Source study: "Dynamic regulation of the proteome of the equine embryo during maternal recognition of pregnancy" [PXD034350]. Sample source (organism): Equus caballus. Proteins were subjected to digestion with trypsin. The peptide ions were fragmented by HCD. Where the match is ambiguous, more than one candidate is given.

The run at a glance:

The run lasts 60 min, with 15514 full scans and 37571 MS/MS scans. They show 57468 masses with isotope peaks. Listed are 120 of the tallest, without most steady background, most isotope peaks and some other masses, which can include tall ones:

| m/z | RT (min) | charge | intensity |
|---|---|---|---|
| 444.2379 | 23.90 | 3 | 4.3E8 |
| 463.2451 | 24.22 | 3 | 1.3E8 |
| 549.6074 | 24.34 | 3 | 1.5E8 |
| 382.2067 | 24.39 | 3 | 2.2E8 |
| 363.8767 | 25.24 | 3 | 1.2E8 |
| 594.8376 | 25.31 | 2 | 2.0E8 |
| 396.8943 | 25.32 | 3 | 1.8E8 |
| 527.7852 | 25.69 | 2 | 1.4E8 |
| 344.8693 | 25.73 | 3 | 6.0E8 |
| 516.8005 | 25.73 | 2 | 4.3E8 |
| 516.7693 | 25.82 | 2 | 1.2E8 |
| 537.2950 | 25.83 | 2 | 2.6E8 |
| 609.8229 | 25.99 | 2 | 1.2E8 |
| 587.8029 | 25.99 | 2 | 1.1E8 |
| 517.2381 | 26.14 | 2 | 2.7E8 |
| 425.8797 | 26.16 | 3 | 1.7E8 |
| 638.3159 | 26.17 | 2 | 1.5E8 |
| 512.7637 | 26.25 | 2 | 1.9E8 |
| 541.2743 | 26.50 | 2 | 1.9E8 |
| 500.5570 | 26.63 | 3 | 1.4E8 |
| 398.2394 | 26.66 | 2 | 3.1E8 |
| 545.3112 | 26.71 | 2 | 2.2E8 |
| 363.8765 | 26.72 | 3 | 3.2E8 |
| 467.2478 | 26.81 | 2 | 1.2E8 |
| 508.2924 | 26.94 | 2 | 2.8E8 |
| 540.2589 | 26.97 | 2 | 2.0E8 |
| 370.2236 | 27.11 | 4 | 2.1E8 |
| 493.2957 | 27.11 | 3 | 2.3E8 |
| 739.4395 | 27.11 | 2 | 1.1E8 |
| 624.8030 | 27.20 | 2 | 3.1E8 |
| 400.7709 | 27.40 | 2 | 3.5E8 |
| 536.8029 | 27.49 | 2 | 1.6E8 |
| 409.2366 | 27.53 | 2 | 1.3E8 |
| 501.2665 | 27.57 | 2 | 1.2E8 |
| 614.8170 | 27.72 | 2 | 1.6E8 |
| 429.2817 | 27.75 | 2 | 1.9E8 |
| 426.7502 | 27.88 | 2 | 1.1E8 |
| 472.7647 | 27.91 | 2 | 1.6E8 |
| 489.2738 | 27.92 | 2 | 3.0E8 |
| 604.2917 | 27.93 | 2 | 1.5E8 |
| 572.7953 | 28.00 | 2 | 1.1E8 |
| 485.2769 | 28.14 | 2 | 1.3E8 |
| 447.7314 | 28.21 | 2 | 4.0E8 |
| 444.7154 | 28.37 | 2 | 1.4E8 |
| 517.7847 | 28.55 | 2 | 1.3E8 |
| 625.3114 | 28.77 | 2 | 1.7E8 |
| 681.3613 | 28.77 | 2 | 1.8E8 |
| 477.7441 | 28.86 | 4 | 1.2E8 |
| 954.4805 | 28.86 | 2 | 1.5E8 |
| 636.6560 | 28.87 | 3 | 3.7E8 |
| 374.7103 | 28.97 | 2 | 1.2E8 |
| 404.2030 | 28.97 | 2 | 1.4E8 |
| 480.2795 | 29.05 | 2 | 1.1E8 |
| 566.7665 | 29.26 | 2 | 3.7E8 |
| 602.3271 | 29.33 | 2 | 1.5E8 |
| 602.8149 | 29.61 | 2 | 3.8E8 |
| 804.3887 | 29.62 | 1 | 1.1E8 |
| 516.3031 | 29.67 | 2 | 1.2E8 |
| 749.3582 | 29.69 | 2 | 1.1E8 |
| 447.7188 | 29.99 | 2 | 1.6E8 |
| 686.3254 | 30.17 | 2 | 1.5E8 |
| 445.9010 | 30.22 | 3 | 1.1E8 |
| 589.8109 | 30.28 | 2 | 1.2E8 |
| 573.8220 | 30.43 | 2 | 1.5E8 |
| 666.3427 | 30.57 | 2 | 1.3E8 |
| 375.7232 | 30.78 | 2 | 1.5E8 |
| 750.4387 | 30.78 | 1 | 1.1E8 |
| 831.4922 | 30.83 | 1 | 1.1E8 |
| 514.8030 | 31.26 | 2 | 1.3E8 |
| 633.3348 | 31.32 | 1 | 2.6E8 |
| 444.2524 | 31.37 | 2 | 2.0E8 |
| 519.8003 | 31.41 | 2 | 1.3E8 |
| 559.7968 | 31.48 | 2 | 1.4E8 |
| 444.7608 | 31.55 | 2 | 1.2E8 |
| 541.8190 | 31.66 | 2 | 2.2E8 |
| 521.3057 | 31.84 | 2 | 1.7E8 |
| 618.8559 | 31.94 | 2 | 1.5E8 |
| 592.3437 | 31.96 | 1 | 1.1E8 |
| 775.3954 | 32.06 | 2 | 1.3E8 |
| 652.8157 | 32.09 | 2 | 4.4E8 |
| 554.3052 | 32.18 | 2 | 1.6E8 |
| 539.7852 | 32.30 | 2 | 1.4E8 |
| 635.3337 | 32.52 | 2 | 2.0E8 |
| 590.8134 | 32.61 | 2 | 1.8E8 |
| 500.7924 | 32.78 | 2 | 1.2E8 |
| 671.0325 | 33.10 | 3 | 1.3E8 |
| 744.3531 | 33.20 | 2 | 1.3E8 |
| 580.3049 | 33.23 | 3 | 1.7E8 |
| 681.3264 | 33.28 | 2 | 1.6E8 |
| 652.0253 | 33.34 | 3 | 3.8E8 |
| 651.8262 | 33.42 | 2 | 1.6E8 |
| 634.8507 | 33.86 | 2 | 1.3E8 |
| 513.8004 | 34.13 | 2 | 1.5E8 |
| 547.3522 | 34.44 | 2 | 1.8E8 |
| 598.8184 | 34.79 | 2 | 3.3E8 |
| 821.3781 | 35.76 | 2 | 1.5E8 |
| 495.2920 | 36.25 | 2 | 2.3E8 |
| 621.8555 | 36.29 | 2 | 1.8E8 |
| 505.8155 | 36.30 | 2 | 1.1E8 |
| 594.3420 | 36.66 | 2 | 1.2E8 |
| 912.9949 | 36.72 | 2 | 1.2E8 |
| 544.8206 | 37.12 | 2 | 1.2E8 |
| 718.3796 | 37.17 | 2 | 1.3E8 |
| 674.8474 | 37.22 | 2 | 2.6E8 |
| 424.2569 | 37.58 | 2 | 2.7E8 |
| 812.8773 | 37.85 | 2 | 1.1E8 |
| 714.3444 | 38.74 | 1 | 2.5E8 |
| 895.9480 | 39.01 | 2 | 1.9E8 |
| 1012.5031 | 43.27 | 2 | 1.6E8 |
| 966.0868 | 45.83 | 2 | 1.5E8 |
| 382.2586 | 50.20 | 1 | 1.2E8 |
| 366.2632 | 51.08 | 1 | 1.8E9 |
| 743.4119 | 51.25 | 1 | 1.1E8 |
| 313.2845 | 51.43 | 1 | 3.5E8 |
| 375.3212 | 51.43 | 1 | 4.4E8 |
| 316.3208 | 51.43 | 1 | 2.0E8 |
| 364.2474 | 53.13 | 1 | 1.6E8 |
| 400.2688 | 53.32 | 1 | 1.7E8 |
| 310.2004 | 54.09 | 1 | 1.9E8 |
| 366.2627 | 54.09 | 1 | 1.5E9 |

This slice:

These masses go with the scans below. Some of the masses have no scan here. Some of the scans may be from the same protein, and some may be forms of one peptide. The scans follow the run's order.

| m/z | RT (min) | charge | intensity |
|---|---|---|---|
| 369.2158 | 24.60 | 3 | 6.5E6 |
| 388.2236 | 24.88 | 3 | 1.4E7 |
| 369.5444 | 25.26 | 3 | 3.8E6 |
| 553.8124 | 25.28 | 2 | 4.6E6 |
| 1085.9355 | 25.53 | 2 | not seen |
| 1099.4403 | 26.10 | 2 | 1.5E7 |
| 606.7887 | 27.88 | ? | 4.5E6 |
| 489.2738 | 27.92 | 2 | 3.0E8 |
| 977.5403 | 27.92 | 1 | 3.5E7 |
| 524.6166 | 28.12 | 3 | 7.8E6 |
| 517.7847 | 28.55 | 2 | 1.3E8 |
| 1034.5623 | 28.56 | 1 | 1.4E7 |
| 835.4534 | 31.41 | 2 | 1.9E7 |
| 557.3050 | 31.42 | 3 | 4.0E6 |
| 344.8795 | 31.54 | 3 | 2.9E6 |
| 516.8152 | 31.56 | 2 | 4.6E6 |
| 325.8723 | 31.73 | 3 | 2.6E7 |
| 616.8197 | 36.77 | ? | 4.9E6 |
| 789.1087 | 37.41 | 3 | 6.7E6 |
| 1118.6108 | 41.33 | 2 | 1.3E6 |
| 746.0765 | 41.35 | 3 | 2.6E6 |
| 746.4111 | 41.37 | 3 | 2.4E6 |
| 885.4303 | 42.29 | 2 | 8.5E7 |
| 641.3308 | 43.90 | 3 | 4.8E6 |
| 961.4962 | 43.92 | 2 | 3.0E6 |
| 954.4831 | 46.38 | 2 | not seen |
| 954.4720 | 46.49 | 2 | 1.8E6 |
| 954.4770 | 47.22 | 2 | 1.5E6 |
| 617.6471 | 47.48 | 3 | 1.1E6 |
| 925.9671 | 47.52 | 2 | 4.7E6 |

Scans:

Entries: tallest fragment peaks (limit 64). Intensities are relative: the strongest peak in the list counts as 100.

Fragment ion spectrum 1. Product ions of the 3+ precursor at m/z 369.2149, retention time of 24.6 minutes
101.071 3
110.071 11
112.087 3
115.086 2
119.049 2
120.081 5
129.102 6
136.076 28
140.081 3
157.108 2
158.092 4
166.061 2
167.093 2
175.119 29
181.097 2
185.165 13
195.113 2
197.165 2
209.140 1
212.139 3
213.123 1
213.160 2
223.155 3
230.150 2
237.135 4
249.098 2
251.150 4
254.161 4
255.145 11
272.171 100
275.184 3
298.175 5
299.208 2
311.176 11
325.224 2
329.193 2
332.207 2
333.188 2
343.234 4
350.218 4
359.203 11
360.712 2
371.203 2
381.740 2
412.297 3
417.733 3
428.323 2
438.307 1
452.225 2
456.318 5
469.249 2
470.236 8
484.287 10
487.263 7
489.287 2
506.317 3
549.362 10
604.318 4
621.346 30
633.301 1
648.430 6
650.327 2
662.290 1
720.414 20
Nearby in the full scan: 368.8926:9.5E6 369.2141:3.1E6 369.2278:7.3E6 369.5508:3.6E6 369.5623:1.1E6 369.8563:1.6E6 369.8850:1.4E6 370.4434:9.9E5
Fragment matches:
Q immonium: 101.071
R-NH3 immonium: 112.087
Y immonium: 136.076
y1-H2O: 157.108
y1-NH3: 158.092
y1: 175.119
b2-H2O: 212.139
b2-NH3: 213.123
b2: 230.150
y2-H2O: 254.161
y2-NH3: 255.145
y2: 272.171
b3-H2O: 325.224
b3: 343.234
y3: 359.203
a4: 428.323
b4-H2O: 438.307
b4: 456.318
y4-H2O: 469.249
y4-NH3: 470.236
y4: 487.263
y5-NH3: 633.301
y5: 650.327
Assignment: KTIIYQSPR (prob. 99%)

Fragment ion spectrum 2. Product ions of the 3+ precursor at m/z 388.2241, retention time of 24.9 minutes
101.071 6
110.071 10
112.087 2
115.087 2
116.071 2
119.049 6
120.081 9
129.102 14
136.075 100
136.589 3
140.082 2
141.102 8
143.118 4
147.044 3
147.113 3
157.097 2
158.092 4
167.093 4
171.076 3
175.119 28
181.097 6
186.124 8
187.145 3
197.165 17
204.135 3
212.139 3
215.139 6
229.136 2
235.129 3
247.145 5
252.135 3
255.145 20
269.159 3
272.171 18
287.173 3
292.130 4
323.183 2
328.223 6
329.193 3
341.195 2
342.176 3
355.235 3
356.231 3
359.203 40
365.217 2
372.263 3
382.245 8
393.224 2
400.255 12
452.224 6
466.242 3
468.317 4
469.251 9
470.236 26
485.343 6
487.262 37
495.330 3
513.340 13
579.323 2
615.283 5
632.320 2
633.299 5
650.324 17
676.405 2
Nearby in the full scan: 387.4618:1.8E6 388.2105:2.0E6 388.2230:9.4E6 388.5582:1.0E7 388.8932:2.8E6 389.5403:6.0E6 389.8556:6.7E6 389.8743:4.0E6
Compared with scan 1, the neutral mass is about 57.03 Da heavier. Recurring here: scan 1's y1, y2, y3, y4 and y5. Shifted by that mass: scan 1's b2 to 287.173, b3 to 400.255, b4 to 513.340.
Fragment matches:
Q immonium: 101.071
R-NH3 immonium: 112.087
Y immonium: 136.075
y2++: 136.589
y1-NH3: 158.092
y1: 175.119
b1: 186.124
internal TI-CO: 187.145
internal TI: 215.139
y4-H2O++: 235.129
y2-NH3: 255.145
b2-H2O: 269.159
y2: 272.171
b2: 287.173
internal YQ: 292.130
internal TII: 328.223
y3-H2O: 341.195
y3-NH3: 342.176
y3: 359.203
a3: 372.263
b3-H2O: 382.245
b3: 400.255
y4-H2O: 469.251
y4-NH3: 470.236
a4: 485.343
y4: 487.262
b4-H2O: 495.330
b4: 513.340
y5-H2O: 632.320
y5-NH3: 633.299
y5: 650.324
b5: 676.405
Assignment: (cam)-KTIIYQSPR (prob. 65%); K(cam)TIIYQSPR (prob. 15%)
Same sequence; the site is what is uncertain.

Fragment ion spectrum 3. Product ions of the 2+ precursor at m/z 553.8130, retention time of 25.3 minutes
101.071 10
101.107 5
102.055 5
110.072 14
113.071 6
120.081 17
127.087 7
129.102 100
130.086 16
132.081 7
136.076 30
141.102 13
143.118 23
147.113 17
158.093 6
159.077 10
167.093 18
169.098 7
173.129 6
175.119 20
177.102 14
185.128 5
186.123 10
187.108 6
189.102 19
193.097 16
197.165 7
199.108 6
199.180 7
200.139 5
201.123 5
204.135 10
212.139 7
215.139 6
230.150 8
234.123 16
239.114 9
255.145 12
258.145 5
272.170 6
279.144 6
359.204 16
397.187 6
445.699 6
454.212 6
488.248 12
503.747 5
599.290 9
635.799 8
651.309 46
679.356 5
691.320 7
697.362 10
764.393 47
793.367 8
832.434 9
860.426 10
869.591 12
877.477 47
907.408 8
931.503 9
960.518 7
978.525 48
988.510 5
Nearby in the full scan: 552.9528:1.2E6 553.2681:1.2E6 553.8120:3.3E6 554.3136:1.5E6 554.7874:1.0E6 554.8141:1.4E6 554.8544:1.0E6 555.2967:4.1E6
Compared with scan 1, the neutral mass is about 0.99 Da heavier. The peaks in common include scan 1's b2, y1, y2 and y3. Moved by the same mass: scan 1's y4 to 488.248, y5 to 651.309.
Fragment matches:
a1: 101.107
Y immonium: 136.076
y1-NH3: 158.093
y1: 175.119
b2-H2O: 212.139
b2: 230.150
y2-NH3: 255.145
y2: 272.170
y3: 359.204
y4: 488.248
y5: 651.309
y6: 764.393
y7: 877.477
y8-H2O: 960.518
y8: 978.525
Assignment: KTIIYQ(deam)SPR (prob. 99%)

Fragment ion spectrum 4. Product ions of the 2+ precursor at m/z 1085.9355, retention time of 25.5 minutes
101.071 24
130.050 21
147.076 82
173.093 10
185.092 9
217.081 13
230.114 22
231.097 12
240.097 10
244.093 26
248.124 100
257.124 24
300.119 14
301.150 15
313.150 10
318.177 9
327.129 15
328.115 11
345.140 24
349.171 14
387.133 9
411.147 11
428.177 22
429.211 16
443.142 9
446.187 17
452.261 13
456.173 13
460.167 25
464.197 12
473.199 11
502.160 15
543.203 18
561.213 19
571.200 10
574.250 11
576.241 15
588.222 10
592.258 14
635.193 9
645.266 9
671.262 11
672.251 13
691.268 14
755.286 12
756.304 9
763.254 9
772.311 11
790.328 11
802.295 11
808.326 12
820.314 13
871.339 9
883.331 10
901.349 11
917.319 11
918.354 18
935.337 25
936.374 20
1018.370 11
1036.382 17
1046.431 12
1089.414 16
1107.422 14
Fragment matches:
Q immonium: 101.071
y1-NH3: 130.050
y1: 147.076
b2: 173.093
internal DT: 217.081
y2-H2O: 230.114
y2-NH3: 231.097
internal DQ: 244.093
y2: 248.124
internal QQ: 257.124
b3: 301.150
internal QTD-H2O: 327.129
internal QTD: 345.140
y3: 349.171
b4: 429.211
y4-H2O: 446.187
internal TDQD: 460.167
y4: 464.197
internal QQTD: 473.199
y5-H2O: 574.250
b5: 576.241
y5: 592.258
b6: 691.268
y7-H2O: 790.328
b7-H2O: 802.295
y7: 808.326
b7: 820.314
b8-CH4SO: 871.339
b8-H2O: 917.319
b8: 935.337
y8: 936.374
b9-H2O: 1018.370
b9: 1036.382
y9-H2O: 1046.431
b10-H2O: 1089.414
b10: 1107.422
Assignment: TAQQM(ox)DEDTAQQTDQDTTQ (prob. 99%)

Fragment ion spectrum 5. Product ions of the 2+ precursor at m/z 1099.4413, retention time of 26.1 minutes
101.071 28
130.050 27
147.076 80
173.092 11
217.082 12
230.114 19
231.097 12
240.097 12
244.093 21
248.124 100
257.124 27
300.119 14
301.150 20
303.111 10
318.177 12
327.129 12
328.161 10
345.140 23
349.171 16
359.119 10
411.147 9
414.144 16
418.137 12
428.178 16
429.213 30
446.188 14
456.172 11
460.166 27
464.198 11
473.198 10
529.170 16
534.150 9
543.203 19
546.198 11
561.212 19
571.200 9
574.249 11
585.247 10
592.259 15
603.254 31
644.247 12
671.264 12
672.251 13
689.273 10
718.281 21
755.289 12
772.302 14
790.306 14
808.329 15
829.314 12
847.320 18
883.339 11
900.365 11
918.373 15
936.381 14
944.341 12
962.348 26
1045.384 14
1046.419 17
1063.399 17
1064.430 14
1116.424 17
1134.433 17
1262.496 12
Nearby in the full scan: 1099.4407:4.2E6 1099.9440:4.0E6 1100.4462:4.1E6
Fragment matches: no ion series assigned
Assignment: not identified

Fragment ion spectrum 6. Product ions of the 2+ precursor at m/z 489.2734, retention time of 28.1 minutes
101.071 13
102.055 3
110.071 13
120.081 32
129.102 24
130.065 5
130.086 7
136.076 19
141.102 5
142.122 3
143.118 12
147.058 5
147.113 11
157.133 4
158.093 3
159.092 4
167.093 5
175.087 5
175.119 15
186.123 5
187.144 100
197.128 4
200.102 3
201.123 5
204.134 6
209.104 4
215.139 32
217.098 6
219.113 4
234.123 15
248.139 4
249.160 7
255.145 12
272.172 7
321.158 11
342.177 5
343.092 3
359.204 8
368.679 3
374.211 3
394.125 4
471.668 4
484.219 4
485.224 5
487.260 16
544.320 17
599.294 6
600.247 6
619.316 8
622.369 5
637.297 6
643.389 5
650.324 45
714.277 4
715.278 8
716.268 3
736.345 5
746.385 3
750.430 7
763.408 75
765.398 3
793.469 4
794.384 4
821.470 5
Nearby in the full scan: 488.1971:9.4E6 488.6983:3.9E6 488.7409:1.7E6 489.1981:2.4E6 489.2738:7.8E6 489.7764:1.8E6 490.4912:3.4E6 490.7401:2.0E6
Relative to scan 1, this peptide measures about 128.09 Da lighter. Recurring here: that scan's y1, y2, y3, y4 and y5. Moved by the same mass: that scan's b3 to 215.139 (b2 here).
Fragment matches:
Q immonium: 101.071
Y immonium: 136.076
y1-NH3: 158.093
y1: 175.119
a2: 187.144
b2-H2O: 197.128
b2: 215.139
y2-NH3: 255.145
y2: 272.172
y3-NH3: 342.177
y3: 359.204
y4: 487.260
y5: 650.324
y6-NH3: 746.385
y6: 763.408
Assignment: TIIYQSPR (prob. 99%)
Likely interfering peptide: TRPPVAAGAVGLAQR [z=3] - y3 374.211, y5 544.320, b6 622.369, y6 643.389, b8 750.430

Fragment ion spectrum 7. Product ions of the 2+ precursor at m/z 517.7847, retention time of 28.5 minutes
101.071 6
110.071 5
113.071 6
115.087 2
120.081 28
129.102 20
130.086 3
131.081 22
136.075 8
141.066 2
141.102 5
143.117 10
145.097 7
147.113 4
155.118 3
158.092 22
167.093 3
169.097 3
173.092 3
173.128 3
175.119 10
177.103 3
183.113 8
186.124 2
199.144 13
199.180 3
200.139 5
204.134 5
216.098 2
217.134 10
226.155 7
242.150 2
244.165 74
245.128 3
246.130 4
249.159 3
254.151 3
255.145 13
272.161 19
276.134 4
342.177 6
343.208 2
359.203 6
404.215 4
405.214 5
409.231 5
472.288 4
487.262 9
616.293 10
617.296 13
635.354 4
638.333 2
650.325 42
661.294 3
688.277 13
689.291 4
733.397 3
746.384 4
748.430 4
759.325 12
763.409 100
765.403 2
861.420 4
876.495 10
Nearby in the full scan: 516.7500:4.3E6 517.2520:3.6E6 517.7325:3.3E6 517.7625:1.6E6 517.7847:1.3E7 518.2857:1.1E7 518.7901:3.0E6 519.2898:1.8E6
Compared with scan 6, this peptide measures about 57.02 Da heavier. Shared peaks include scan 6's y1, y3, y4 and y5. Shifted by that mass: scan 6's b2 to 272.161.
Fragment matches:
Q immonium: 101.071
a1: 131.081
Y immonium: 136.075
y1-NH3: 158.092
y1: 175.119
internal QS: 216.098
a2: 244.165
b2-H2O: 254.151
y2-NH3: 255.145
b2: 272.161
y3-NH3: 342.177
y3: 359.203
internal IYQ: 405.214
y4: 487.262
y5: 650.325
y7: 876.495
Assignment: (cam)-TIIYQSPR (prob. 85%)

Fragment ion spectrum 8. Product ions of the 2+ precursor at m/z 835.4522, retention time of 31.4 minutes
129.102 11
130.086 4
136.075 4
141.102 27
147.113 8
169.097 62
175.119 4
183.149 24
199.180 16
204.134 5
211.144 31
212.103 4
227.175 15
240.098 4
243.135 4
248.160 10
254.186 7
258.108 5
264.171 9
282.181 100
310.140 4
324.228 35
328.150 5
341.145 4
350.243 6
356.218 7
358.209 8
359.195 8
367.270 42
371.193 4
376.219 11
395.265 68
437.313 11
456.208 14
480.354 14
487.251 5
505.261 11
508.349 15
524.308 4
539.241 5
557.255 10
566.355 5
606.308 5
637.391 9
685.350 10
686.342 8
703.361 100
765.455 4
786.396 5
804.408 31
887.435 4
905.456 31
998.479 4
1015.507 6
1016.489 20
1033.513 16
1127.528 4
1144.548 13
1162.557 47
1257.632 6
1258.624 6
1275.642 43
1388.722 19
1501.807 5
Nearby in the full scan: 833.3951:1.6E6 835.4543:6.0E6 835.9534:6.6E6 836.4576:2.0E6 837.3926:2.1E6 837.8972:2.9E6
Fragment matches:
y1-H2O: 129.102
y1-NH3: 130.086
a2: 141.102
y1: 147.113
b2: 169.097
internal PI-CO: 183.149
internal II-CO: 199.180
internal PI: 211.144
internal II: 227.175
internal EQ-H2O: 240.098
internal IE: 243.135
y2: 248.160
a3: 254.186
internal EQ: 258.108
b3-H2O: 264.171
b3: 282.181
internal PTE-H2O: 310.140
internal PII: 324.228
internal PTE: 328.150
internal IIE: 356.218
y3-H2O: 358.209
y3-NH3: 359.195
a4: 367.270
internal IEQ: 371.193
y3: 376.219
b4: 395.265
internal PIII: 437.313
internal PTEQ: 456.208
a5: 480.354
y4-H2O: 487.251
y4: 505.261
b5: 508.349
internal PTEQT: 557.255
internal PIIIE: 566.355
y5: 606.308
b6: 637.391
y6-H2O: 685.350
y6: 703.361
b7: 765.455
y7-H2O: 786.396
y7: 804.408
y8: 905.456
y9-H2O: 1015.507
y9-NH3: 1016.489
y9: 1033.513
y10-H2O: 1144.548
y10: 1162.557
y11-H2O: 1257.632
y11-NH3: 1258.624
y11: 1275.642
y12: 1388.722
y13: 1501.807
Assignment: APIIIEQTTPTEQTK (prob. 99%)

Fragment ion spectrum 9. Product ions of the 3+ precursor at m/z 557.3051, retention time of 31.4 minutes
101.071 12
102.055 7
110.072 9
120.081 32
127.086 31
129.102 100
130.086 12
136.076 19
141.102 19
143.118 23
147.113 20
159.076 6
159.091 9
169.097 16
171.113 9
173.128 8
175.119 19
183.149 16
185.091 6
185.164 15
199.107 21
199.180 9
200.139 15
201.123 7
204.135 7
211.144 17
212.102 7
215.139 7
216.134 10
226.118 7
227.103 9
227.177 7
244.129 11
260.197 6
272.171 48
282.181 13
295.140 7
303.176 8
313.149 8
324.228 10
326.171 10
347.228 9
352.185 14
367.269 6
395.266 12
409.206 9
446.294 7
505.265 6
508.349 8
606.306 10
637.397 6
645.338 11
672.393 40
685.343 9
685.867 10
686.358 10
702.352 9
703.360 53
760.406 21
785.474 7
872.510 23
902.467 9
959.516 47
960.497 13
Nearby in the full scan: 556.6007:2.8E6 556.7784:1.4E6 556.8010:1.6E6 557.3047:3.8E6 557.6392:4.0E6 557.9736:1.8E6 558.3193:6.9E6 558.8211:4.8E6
The same neutral mass as scan 8, at another charge and at about the same time. Recurring here: that scan's b3, b4, b5, b6, y1, y4, y5 and y6.
Fragment matches:
Q immonium: 101.071
E immonium: 102.055
y1-H2O: 129.102
y1-NH3: 130.086
a2: 141.102
y1: 147.113
b2: 169.097
y4-H2O++: 244.129
b3: 282.181
y5-NH3++: 295.140
internal PII: 324.228
y6++: 352.185
a4: 367.269
b4: 395.266
y4: 505.265
b5: 508.349
y5: 606.306
b6: 637.397
y6-H2O: 685.343
y12-H2O++: 685.867
y12-NH3++: 686.358
y6: 703.360
Assignment: APIIIEQTTPTEQTK (prob. 99%)

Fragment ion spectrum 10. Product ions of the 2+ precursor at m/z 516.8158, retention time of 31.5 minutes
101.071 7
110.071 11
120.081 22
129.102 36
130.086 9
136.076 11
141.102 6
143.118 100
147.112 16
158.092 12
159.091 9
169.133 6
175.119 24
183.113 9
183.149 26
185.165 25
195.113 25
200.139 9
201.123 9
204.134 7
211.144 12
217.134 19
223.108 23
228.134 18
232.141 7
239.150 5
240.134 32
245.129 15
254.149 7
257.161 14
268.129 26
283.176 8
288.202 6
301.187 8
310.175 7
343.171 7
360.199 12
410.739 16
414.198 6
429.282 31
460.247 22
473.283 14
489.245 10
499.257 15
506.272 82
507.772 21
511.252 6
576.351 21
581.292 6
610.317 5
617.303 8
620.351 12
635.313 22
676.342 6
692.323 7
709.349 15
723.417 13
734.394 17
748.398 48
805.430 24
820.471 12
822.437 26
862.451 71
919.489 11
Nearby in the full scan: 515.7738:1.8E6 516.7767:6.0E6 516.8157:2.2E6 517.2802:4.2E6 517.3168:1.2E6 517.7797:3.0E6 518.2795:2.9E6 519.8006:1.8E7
Fragment matches:
F immonium: 120.081
y1-H2O: 129.102
y1-NH3: 130.086
y1: 147.112
a2: 185.165
y6++: 410.739
y3: 429.282
y4: 576.351
y5: 723.417
y6: 820.471
Assignment: VIPFFPK(cam)K (prob. 40%)

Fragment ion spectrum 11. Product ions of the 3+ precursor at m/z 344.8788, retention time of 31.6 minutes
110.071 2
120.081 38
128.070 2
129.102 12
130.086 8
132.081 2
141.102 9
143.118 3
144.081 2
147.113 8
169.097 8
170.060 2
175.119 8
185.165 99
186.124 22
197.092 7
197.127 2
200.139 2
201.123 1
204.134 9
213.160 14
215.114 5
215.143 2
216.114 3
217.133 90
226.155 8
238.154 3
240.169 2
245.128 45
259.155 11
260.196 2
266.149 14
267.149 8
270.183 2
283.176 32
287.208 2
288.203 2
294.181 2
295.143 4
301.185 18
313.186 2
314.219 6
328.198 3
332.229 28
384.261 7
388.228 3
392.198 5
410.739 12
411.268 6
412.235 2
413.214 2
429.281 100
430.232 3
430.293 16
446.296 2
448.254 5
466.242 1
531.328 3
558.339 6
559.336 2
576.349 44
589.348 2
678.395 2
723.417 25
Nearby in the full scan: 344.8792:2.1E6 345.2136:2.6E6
Fragment matches:
F immonium: 120.081
y1-H2O: 129.102
y1-NH3: 130.086
y1: 147.113
a2: 185.165
b2: 213.160
y3++: 215.143
internal PF-CO: 217.133
internal PF: 245.128
internal FF-CO: 267.149
internal PK(cam): 283.176
internal FF: 295.143
y2-H2O: 314.219
y2: 332.229
internal PFF: 392.198
y6++: 410.739
y3-H2O: 411.268
y3: 429.281
y4-H2O: 558.339
y4: 576.349
y5: 723.417
Assignment: VIPFFPK(cam)K (prob. 75%)

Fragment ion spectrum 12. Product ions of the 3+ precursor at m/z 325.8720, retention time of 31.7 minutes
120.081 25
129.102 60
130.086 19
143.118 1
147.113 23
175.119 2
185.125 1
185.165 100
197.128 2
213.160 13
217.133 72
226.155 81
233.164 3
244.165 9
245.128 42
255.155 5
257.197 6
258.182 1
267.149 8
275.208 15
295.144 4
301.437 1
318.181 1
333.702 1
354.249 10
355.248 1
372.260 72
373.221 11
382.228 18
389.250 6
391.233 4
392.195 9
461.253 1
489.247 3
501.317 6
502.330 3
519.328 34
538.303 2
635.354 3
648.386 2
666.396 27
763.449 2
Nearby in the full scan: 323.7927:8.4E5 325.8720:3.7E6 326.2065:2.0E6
Fragment matches:
F immonium: 120.081
y1-H2O: 129.102
y1-NH3: 130.086
y1: 147.113
a2: 185.165
b2: 213.160
internal PF-CO: 217.133
internal PK: 226.155
internal PF: 245.128
y6+++: 255.155
y2-H2O: 257.197
y2-NH3: 258.182
internal FF-CO: 267.149
y2: 275.208
internal FF: 295.144
y5++: 333.702
y3-H2O: 354.249
y3: 372.260
internal FPK: 373.221
y6++: 382.228
internal PFF: 392.195
internal PFFP: 489.247
y4-H2O: 501.317
y4: 519.328
y5: 666.396
y6: 763.449
Assignment: VIPFFPKK (prob. 99%)

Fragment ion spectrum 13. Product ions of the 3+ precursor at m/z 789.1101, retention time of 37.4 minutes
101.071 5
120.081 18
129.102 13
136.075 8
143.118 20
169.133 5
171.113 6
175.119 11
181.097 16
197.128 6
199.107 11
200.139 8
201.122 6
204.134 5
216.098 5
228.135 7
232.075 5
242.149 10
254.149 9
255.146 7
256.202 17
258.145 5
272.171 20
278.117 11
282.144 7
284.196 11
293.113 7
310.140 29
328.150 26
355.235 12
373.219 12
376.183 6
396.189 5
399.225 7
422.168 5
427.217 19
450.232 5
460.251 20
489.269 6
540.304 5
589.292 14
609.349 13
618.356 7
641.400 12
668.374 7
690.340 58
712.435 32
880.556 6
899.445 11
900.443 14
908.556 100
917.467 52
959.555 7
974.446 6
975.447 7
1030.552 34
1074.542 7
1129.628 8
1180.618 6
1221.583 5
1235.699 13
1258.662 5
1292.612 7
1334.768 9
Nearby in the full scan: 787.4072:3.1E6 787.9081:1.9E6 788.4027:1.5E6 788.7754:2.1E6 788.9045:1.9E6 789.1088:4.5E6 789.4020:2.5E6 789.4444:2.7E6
Fragment matches:
Q immonium: 101.071
internal GI-CO: 143.118
internal PV-CO: 169.133
internal GI: 171.113
y1: 175.119
internal PT-H2O: 181.097
internal PV: 197.128
internal PT: 199.107
internal QV-CO: 200.139
internal VT: 201.122
internal QV: 228.135
internal IQ: 242.149
y2-NH3: 255.146
y2: 272.171
internal PTE-H2O: 310.140
internal PTE: 328.150
y3: 373.219
internal VPTE: 427.217
y8-H2O++: 450.232
y4: 460.251
internal PTEVI: 540.304
y5: 589.292
b12-H2O++: 609.349
b12++: 618.356
b6: 641.400
y6: 690.340
b7: 712.435
a9: 880.556
y8-NH3: 900.443
b9: 908.556
y8: 917.467
y9: 1030.552
y10: 1129.628
b12: 1235.699
y11: 1258.662
b13: 1334.768
Assignment: KGIQTIAPVPTEVIQVTESTPR isolated at M+1 (prob. 99%)

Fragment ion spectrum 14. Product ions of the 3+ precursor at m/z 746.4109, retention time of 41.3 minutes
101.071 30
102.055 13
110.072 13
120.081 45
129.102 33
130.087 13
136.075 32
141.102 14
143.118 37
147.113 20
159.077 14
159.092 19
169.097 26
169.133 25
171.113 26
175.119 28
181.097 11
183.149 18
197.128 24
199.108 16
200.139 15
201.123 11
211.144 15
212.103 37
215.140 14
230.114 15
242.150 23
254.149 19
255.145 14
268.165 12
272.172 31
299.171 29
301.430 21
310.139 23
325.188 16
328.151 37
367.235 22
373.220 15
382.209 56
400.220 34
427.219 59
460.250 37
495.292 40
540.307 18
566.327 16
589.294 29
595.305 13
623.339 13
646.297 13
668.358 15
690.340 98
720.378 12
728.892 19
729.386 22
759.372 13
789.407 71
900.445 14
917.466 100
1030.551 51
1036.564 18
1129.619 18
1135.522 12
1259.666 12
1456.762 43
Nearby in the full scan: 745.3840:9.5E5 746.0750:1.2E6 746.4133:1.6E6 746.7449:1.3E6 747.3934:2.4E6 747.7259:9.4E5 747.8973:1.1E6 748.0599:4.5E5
Fragment matches:
Q immonium: 101.071
E immonium: 102.055
internal AP-CO: 141.102
a2: 143.118
internal AP: 169.097
internal PV-CO: 169.133
b2: 171.113
y1: 175.119
internal PT-H2O: 181.097
internal PV: 197.128
internal PT: 199.108
internal VT: 201.123
internal QT-H2O: 212.103
internal TI: 215.140
internal QT: 230.114
internal IQ: 242.150
y2-NH3: 255.145
internal APV: 268.165
y2: 272.172
b3: 299.171
internal PTE-H2O: 310.139
internal PTE: 328.151
y3: 373.220
b4-H2O: 382.209
b4: 400.220
internal VPTE: 427.219
y4: 460.250
b5-H2O: 495.292
b6-H2O: 566.327
y5: 589.294
internal PVPTEV: 623.339
internal PTEVIQ: 668.358
y6: 690.340
y13-NH3++: 720.378
y13++: 728.892
y7: 789.407
y8-NH3: 900.445
y8: 917.466
y9: 1030.551
y10: 1129.619
y13: 1456.762
Assignment: GIQTIAPVPTEVIQVTESTPR isolated at M+1 (prob. 99%)

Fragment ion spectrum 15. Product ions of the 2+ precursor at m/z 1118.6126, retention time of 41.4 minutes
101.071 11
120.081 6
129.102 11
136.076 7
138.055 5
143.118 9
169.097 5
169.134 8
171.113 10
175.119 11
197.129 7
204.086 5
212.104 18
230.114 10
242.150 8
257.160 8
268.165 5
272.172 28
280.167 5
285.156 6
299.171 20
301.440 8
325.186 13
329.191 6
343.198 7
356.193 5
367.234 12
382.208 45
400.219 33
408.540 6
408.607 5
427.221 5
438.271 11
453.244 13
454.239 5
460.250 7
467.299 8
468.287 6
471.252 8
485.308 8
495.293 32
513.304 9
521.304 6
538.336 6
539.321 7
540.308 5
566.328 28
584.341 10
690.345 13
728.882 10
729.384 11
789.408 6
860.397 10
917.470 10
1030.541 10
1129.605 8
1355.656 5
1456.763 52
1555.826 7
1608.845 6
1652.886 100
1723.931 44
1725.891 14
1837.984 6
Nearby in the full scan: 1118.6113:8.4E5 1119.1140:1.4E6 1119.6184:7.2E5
Fragment matches:
Q immonium: 101.071
a2: 143.118
internal AP: 169.097
internal PV-CO: 169.134
b2: 171.113
y1: 175.119
internal PV: 197.129
internal QT-H2O: 212.104
internal QT: 230.114
internal IQ: 242.150
internal APV: 268.165
y2: 272.172
b3: 299.171
internal IQT-H2O: 325.186
internal IQT: 343.198
y3-NH3: 356.193
b4-H2O: 382.208
b4: 400.219
internal VPTE: 427.221
y4: 460.250
a5: 485.308
b5-H2O: 495.293
b5: 513.304
b6-H2O: 566.328
b6: 584.341
y6: 690.345
y13++: 728.882
y13++ M+1: 729.384
y7: 789.408
y8: 917.470
y9: 1030.541
y13: 1456.763
y14: 1555.826
y15: 1652.886
y16: 1723.931
Assignment: GIQTIAPVPTEVIQVTESTPR (prob. 99%)

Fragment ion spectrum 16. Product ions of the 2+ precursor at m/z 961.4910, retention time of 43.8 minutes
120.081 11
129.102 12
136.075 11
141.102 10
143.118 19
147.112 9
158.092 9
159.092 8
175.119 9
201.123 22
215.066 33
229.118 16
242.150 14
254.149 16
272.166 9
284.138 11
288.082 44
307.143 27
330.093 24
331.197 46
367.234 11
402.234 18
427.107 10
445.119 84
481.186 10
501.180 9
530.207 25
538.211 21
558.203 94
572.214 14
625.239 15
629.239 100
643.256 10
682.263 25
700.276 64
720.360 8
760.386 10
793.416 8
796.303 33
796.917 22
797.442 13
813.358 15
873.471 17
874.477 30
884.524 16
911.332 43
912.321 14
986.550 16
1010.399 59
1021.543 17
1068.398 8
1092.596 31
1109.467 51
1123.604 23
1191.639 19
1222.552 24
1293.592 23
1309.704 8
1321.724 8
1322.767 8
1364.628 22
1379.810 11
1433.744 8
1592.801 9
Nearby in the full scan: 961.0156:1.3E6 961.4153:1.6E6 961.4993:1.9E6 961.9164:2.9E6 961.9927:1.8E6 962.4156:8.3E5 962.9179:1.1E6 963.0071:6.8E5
Fragment matches:
y1-H2O: 129.102
y1: 147.112
W immonium: 159.092
a2: 201.123
b2: 229.118
y3: 331.197
y4: 402.234
y7: 760.386
y13++: 796.917
y8: 873.471
y9: 986.550
y10: 1123.604
y11: 1309.704
y13: 1592.801
Assignment: DITPWWHIITQEAPSK (prob. 99%)

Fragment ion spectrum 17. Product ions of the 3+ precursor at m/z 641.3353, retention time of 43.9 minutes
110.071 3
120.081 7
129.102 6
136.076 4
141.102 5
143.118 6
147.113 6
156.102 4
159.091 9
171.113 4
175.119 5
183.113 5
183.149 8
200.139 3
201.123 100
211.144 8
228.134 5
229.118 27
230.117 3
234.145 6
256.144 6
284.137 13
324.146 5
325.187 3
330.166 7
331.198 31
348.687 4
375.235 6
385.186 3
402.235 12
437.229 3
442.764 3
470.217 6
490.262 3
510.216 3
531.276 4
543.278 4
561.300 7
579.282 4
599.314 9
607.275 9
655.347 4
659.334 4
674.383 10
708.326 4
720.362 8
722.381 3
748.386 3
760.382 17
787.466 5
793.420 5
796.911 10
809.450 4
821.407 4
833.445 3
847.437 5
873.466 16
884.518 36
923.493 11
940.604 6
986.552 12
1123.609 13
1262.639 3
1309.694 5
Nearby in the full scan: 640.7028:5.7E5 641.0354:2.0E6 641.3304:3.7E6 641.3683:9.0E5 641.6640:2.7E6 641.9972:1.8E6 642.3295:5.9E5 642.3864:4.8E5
The same neutral mass as scan 16, at another charge and at about the same time. Shared peaks include scan 16's y3, y4, y7, y8, y9, y10, y11 and y13++.
Fragment matches:
H immonium: 110.071
y1-H2O: 129.102
y1: 147.113
W immonium: 159.091
a2: 201.123
b2: 229.118
y2: 234.145
internal PW-CO: 256.144
internal PW: 284.137
internal WH: 324.146
b3: 330.166
y3: 331.198
internal TPW: 385.186
y4: 402.235
internal WHI: 437.229
internal PWW: 470.217
y5: 531.276
internal PWWH: 607.275
y11++: 655.347
y6: 659.334
internal PWWHI: 720.362
y12++: 748.386
y7: 760.382
y13++: 796.911
internal PWWHII: 833.445
y14++: 847.437
y8: 873.466
y9: 986.552
y10: 1123.609
y11: 1309.694
Assignment: DITPWWHIITQEAPSK (prob. 90%)

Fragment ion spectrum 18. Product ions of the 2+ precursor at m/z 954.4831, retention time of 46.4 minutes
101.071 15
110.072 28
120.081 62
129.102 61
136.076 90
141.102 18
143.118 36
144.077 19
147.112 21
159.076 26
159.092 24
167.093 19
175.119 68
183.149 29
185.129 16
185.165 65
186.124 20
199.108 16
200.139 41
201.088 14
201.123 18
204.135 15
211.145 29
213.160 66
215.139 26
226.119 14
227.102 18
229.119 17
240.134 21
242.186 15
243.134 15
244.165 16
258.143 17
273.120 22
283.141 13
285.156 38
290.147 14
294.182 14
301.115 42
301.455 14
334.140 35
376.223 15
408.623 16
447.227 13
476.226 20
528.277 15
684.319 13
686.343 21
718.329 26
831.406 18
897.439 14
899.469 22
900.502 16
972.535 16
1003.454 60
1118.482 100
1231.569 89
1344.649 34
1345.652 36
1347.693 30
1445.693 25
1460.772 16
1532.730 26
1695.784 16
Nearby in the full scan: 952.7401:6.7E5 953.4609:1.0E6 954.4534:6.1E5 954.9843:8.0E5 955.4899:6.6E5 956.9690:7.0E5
Fragment matches:
Q immonium: 101.071
Y immonium: 136.076
W immonium: 159.092
y1: 175.119
a2: 185.165
internal ID-CO: 201.123
b2: 213.160
internal TL: 215.139
internal ID: 229.119
y2-NH3: 273.120
y2: 290.147
b3: 376.223
y3: 476.226
y5: 718.329
y6: 831.406
y7: 1003.454
y8: 1118.482
y9: 1231.569
y10: 1344.649
y10 M+1: 1345.652
y11: 1445.693
y12: 1532.730
y13: 1695.784
Assignment: LVYSTLIDD(cam)LNQWDR (prob. 75%)

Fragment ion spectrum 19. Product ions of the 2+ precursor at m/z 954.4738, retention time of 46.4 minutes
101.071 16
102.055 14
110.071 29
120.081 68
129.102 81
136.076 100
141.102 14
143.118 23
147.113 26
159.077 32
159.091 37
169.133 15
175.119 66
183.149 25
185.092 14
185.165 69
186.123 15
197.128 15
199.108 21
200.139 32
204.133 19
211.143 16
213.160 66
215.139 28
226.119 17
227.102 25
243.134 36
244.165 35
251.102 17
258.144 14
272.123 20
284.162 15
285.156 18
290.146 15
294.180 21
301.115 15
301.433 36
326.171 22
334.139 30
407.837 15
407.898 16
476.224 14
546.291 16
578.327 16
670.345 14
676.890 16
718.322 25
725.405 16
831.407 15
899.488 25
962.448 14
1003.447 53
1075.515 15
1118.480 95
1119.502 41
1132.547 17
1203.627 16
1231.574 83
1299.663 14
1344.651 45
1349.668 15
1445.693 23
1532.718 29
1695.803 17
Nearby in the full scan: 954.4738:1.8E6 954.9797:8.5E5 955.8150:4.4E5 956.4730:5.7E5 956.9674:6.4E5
Fragment matches:
Q immonium: 101.071
Y immonium: 136.076
W immonium: 159.091
y1: 175.119
a2: 185.165
internal TL-H2O: 197.128
b2: 213.160
internal TL: 215.139
internal YS: 251.102
y2: 290.146
y3: 476.224
b5-H2O: 546.291
y5: 718.322
y6: 831.407
y7: 1003.447
y8: 1118.480
y9: 1231.574
y10: 1344.651
y11: 1445.693
y12: 1532.718
y13: 1695.803
Assignment: LVYSTLIDD(cam)LNQWDR (prob. 90%)

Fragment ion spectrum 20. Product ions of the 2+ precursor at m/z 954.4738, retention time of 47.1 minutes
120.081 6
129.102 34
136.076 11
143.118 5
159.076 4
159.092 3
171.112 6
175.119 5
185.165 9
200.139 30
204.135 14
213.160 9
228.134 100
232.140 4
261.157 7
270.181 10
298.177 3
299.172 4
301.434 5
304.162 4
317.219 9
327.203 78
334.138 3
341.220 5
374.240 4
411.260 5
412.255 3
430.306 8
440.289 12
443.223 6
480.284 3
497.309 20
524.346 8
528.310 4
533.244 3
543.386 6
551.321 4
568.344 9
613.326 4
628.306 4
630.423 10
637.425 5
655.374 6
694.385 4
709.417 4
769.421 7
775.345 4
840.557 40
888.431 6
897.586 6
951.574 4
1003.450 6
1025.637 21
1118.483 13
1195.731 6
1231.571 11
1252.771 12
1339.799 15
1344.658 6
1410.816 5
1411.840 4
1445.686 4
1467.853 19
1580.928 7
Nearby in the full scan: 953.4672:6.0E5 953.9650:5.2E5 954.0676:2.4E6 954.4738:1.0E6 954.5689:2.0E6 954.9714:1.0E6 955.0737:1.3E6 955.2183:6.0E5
Fragment matches:
Y immonium: 136.076
W immonium: 159.092
y1: 175.119
a2: 185.165
b2: 213.160
y3: 533.244
y5: 775.345
y6: 888.431
y7: 1003.450
y8: 1118.483
y9: 1231.571
y10: 1344.658
y11: 1445.686
Assignment: LVYSTLIDDLNQWD(cam)R (prob. 40%)

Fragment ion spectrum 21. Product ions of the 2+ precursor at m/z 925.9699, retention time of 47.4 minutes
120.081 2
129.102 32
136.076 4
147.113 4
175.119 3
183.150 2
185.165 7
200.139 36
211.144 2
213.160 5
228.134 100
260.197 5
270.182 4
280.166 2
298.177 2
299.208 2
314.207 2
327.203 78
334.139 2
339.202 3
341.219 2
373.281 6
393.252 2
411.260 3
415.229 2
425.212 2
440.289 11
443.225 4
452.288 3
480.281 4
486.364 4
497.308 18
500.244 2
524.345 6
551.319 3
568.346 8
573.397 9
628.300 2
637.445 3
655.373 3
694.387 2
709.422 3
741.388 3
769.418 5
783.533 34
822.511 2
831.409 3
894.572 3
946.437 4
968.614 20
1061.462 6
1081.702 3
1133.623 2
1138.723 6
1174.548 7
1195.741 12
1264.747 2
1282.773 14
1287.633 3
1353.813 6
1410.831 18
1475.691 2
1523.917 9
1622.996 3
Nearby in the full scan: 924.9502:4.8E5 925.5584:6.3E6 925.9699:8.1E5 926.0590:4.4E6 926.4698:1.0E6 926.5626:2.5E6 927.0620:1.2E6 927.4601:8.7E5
Against scan 19, the neutral mass is about 57.01 Da lighter. The peaks in common include scan 19's b2, y1 and y6. Moved by the same mass: that scan's y7 to 946.437, y8 to 1061.462, y9 to 1174.548, y10 to 1287.633.
Fragment matches:
Y immonium: 136.076
y1: 175.119
a2: 185.165
b2: 213.160
y6: 831.409
y7: 946.437
y8: 1061.462
y9: 1174.548
y10: 1287.633
Assignment: LVYSTLIDDLNQWDR (prob. 90%)

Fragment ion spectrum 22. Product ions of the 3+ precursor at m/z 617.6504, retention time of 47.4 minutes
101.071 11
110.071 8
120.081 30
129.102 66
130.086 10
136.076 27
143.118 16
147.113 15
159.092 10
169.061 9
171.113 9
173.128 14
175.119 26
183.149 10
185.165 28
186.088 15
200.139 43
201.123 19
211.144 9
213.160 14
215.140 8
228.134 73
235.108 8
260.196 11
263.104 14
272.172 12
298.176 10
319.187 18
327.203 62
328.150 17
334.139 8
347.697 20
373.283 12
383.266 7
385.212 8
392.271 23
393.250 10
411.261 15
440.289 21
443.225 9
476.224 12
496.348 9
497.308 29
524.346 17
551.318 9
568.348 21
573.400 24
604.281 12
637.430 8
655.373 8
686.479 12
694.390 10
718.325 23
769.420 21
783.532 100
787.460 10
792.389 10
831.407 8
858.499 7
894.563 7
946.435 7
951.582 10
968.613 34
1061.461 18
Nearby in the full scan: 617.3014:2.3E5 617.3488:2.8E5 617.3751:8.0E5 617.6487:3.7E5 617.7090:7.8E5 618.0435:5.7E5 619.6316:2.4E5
The same neutral mass as scan 21, at another charge and at about the same time. Shared peaks include that scan's b2, y1, y6, y7 and y8.
Fragment matches:
Q immonium: 101.071
Y immonium: 136.076
W immonium: 159.092
y1: 175.119
a2: 185.165
b2: 213.160
y3: 476.224
y4: 604.281
y5: 718.325
y6: 831.407
y7: 946.435
y8: 1061.461
Assignment: LVYSTLIDDLNQWDR (prob. 90%)

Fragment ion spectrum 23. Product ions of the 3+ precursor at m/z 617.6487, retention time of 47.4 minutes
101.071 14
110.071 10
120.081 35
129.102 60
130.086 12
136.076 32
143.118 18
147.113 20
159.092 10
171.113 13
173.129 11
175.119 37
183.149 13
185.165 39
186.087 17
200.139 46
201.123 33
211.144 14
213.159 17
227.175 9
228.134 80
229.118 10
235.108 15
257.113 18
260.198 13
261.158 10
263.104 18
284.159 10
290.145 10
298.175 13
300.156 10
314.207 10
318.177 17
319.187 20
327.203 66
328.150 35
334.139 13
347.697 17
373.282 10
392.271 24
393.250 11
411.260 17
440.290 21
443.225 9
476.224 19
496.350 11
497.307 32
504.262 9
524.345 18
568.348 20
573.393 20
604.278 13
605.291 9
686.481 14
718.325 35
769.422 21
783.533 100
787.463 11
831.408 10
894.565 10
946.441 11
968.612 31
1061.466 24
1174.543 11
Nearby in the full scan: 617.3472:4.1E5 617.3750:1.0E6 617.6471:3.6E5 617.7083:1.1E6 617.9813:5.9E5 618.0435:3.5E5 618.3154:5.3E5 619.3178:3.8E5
The same neutral mass as scan 21, in a different charge state and at about the same time. Shared peaks include scan 21's b2, y1, y6, y7, y8 and y9.
Fragment matches:
Q immonium: 101.071
Y immonium: 136.076
W immonium: 159.092
y1: 175.119
a2: 185.165
b2: 213.159
y2: 290.145
y3: 476.224
y4: 604.278
y5: 718.325
y6: 831.408
y7: 946.441
y8: 1061.466
y9: 1174.543
Assignment: LVYSTLIDDLNQWDR (prob. 99%)

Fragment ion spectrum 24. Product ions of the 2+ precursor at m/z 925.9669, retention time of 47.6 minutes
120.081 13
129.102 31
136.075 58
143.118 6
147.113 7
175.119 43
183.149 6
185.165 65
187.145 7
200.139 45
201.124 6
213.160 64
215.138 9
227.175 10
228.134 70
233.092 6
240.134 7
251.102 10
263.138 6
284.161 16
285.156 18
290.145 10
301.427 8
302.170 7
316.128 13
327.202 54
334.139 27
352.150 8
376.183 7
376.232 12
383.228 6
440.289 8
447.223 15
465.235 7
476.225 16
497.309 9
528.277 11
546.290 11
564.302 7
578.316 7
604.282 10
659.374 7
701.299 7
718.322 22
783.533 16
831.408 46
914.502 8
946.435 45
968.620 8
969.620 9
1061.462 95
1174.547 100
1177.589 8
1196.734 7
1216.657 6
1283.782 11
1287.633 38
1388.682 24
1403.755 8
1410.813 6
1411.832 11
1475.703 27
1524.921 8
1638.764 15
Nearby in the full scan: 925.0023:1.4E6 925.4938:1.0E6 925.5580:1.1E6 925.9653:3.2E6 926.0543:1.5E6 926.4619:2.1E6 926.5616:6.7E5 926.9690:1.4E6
Same neutral mass as scan 23, in a different charge state and at about the same time. Shared peaks include scan 23's y2, y3, y4, y5, y6, y7, y8 and y9.
Fragment matches:
Y immonium: 136.075
y1: 175.119
a2: 185.165
internal TL-CO: 187.145
internal LN-CO: 200.139
b2: 213.160
internal TL: 215.138
internal LI: 227.175
internal LN: 228.134
internal YS-H2O: 233.092
internal YS: 251.102
internal VY: 263.138
internal STL-H2O: 284.161
y2: 290.145
internal STL: 302.170
internal YST-H2O: 334.139
internal YST: 352.150
internal YSTL: 465.235
y3: 476.225
b5-H2O: 546.290
b5: 564.302
y4: 604.282
b6-H2O: 659.374
y5-NH3: 701.299
y5: 718.322
y6: 831.408
y7: 946.435
y8: 1061.462
y9: 1174.547
y10: 1287.633
y11: 1388.682
y12: 1475.703
y13: 1638.764
Assignment: LVYSTLIDDLNQWDR (prob. 99%)

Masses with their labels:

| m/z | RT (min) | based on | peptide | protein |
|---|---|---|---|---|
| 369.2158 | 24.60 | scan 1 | KTIIYQSPR | Uncharacterized protein (A0A9L0RG39) |
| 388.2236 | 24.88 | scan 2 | (cam)-KTIIYQSPR (site uncertain) | Uncharacterized protein (A0A9L0RG39) |
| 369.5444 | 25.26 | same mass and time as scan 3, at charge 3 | KTIIYQ(deam)SPR | Uncharacterized protein (A0A9L0RG39) |
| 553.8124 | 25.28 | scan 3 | KTIIYQ(deam)SPR | Uncharacterized protein (A0A9L0RG39) |
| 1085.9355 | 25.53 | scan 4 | TAQQM(ox)DEDTAQQTDQDTTQ | Uncharacterized protein (A0A9L0RG39) |
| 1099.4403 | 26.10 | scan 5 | unknown | - |
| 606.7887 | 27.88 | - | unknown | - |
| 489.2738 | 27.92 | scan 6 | TIIYQSPR | Uncharacterized protein (A0A9L0RG39) |
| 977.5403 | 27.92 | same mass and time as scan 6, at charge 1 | TIIYQSPR | Uncharacterized protein (A0A9L0RG39) |
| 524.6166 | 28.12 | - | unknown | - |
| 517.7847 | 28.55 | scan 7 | (cam)-TIIYQSPR | Uncharacterized protein (A0A9L0RG39) |
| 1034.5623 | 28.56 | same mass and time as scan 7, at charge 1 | (cam)-TIIYQSPR | Uncharacterized protein (A0A9L0RG39) |
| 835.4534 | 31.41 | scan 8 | APIIIEQTTPTEQTK | Uncharacterized protein (A0A9L0RG39) |
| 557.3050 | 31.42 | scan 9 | APIIIEQTTPTEQTK | Uncharacterized protein (A0A9L0RG39) |
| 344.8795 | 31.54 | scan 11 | VIPFFPK(cam)K (uncertain) | Uncharacterized protein (A0A9L0RG39), if the peptide is right |
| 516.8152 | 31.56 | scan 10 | VIPFFPK(cam)K (only a guess) | Uncharacterized protein (A0A9L0RG39), if the peptide is right |
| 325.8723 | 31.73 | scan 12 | VIPFFPKK | Uncharacterized protein (A0A9L0RG39) |
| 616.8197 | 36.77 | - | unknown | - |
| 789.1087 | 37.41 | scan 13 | KGIQTIAPVPTEVIQVTESTPR isolated at M+1 | Uncharacterized protein (A0A9L0RG39) |
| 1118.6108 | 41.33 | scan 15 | GIQTIAPVPTEVIQVTESTPR | Uncharacterized protein (A0A9L0RG39) |
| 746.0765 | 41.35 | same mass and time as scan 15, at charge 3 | GIQTIAPVPTEVIQVTESTPR | Uncharacterized protein (A0A9L0RG39) |
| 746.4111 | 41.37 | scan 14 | GIQTIAPVPTEVIQVTESTPR isolated at M+1 | Uncharacterized protein (A0A9L0RG39) |
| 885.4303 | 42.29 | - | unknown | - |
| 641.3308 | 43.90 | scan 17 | DITPWWHIITQEAPSK | Uncharacterized protein (A0A9L0RG39) |
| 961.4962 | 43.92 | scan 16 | DITPWWHIITQEAPSK | Uncharacterized protein (A0A9L0RG39) |
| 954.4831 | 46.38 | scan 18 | LVYSTLIDD(cam)LNQWDR (uncertain) | Uncharacterized protein (A0A9L0RG39), if the peptide is right |
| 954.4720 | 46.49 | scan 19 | LVYSTLIDD(cam)LNQWDR | Uncharacterized protein (A0A9L0RG39) |
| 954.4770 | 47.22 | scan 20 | LVYSTLIDDLNQWD(cam)R (only a guess) | Uncharacterized protein (A0A9L0RG39), if the peptide is right |
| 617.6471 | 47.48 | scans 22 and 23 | LVYSTLIDDLNQWDR | Uncharacterized protein (A0A9L0RG39) |
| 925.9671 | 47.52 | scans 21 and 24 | LVYSTLIDDLNQWDR | Uncharacterized protein (A0A9L0RG39) |

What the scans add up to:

- Scans 1, 2, 3, 4, 6, 7, 8, 9, 12, 13, 14, 15, 16, 17, 19, 21, 22, 23 and 24: 9 peptides of Uncharacterized protein (LOC102148236, A0A9L0RG39). These scans cover residues 154-184, 189-232, 362-370 and 376-394 of its 394 residues. Scans 10, 11, 18 and 20 may belong here too.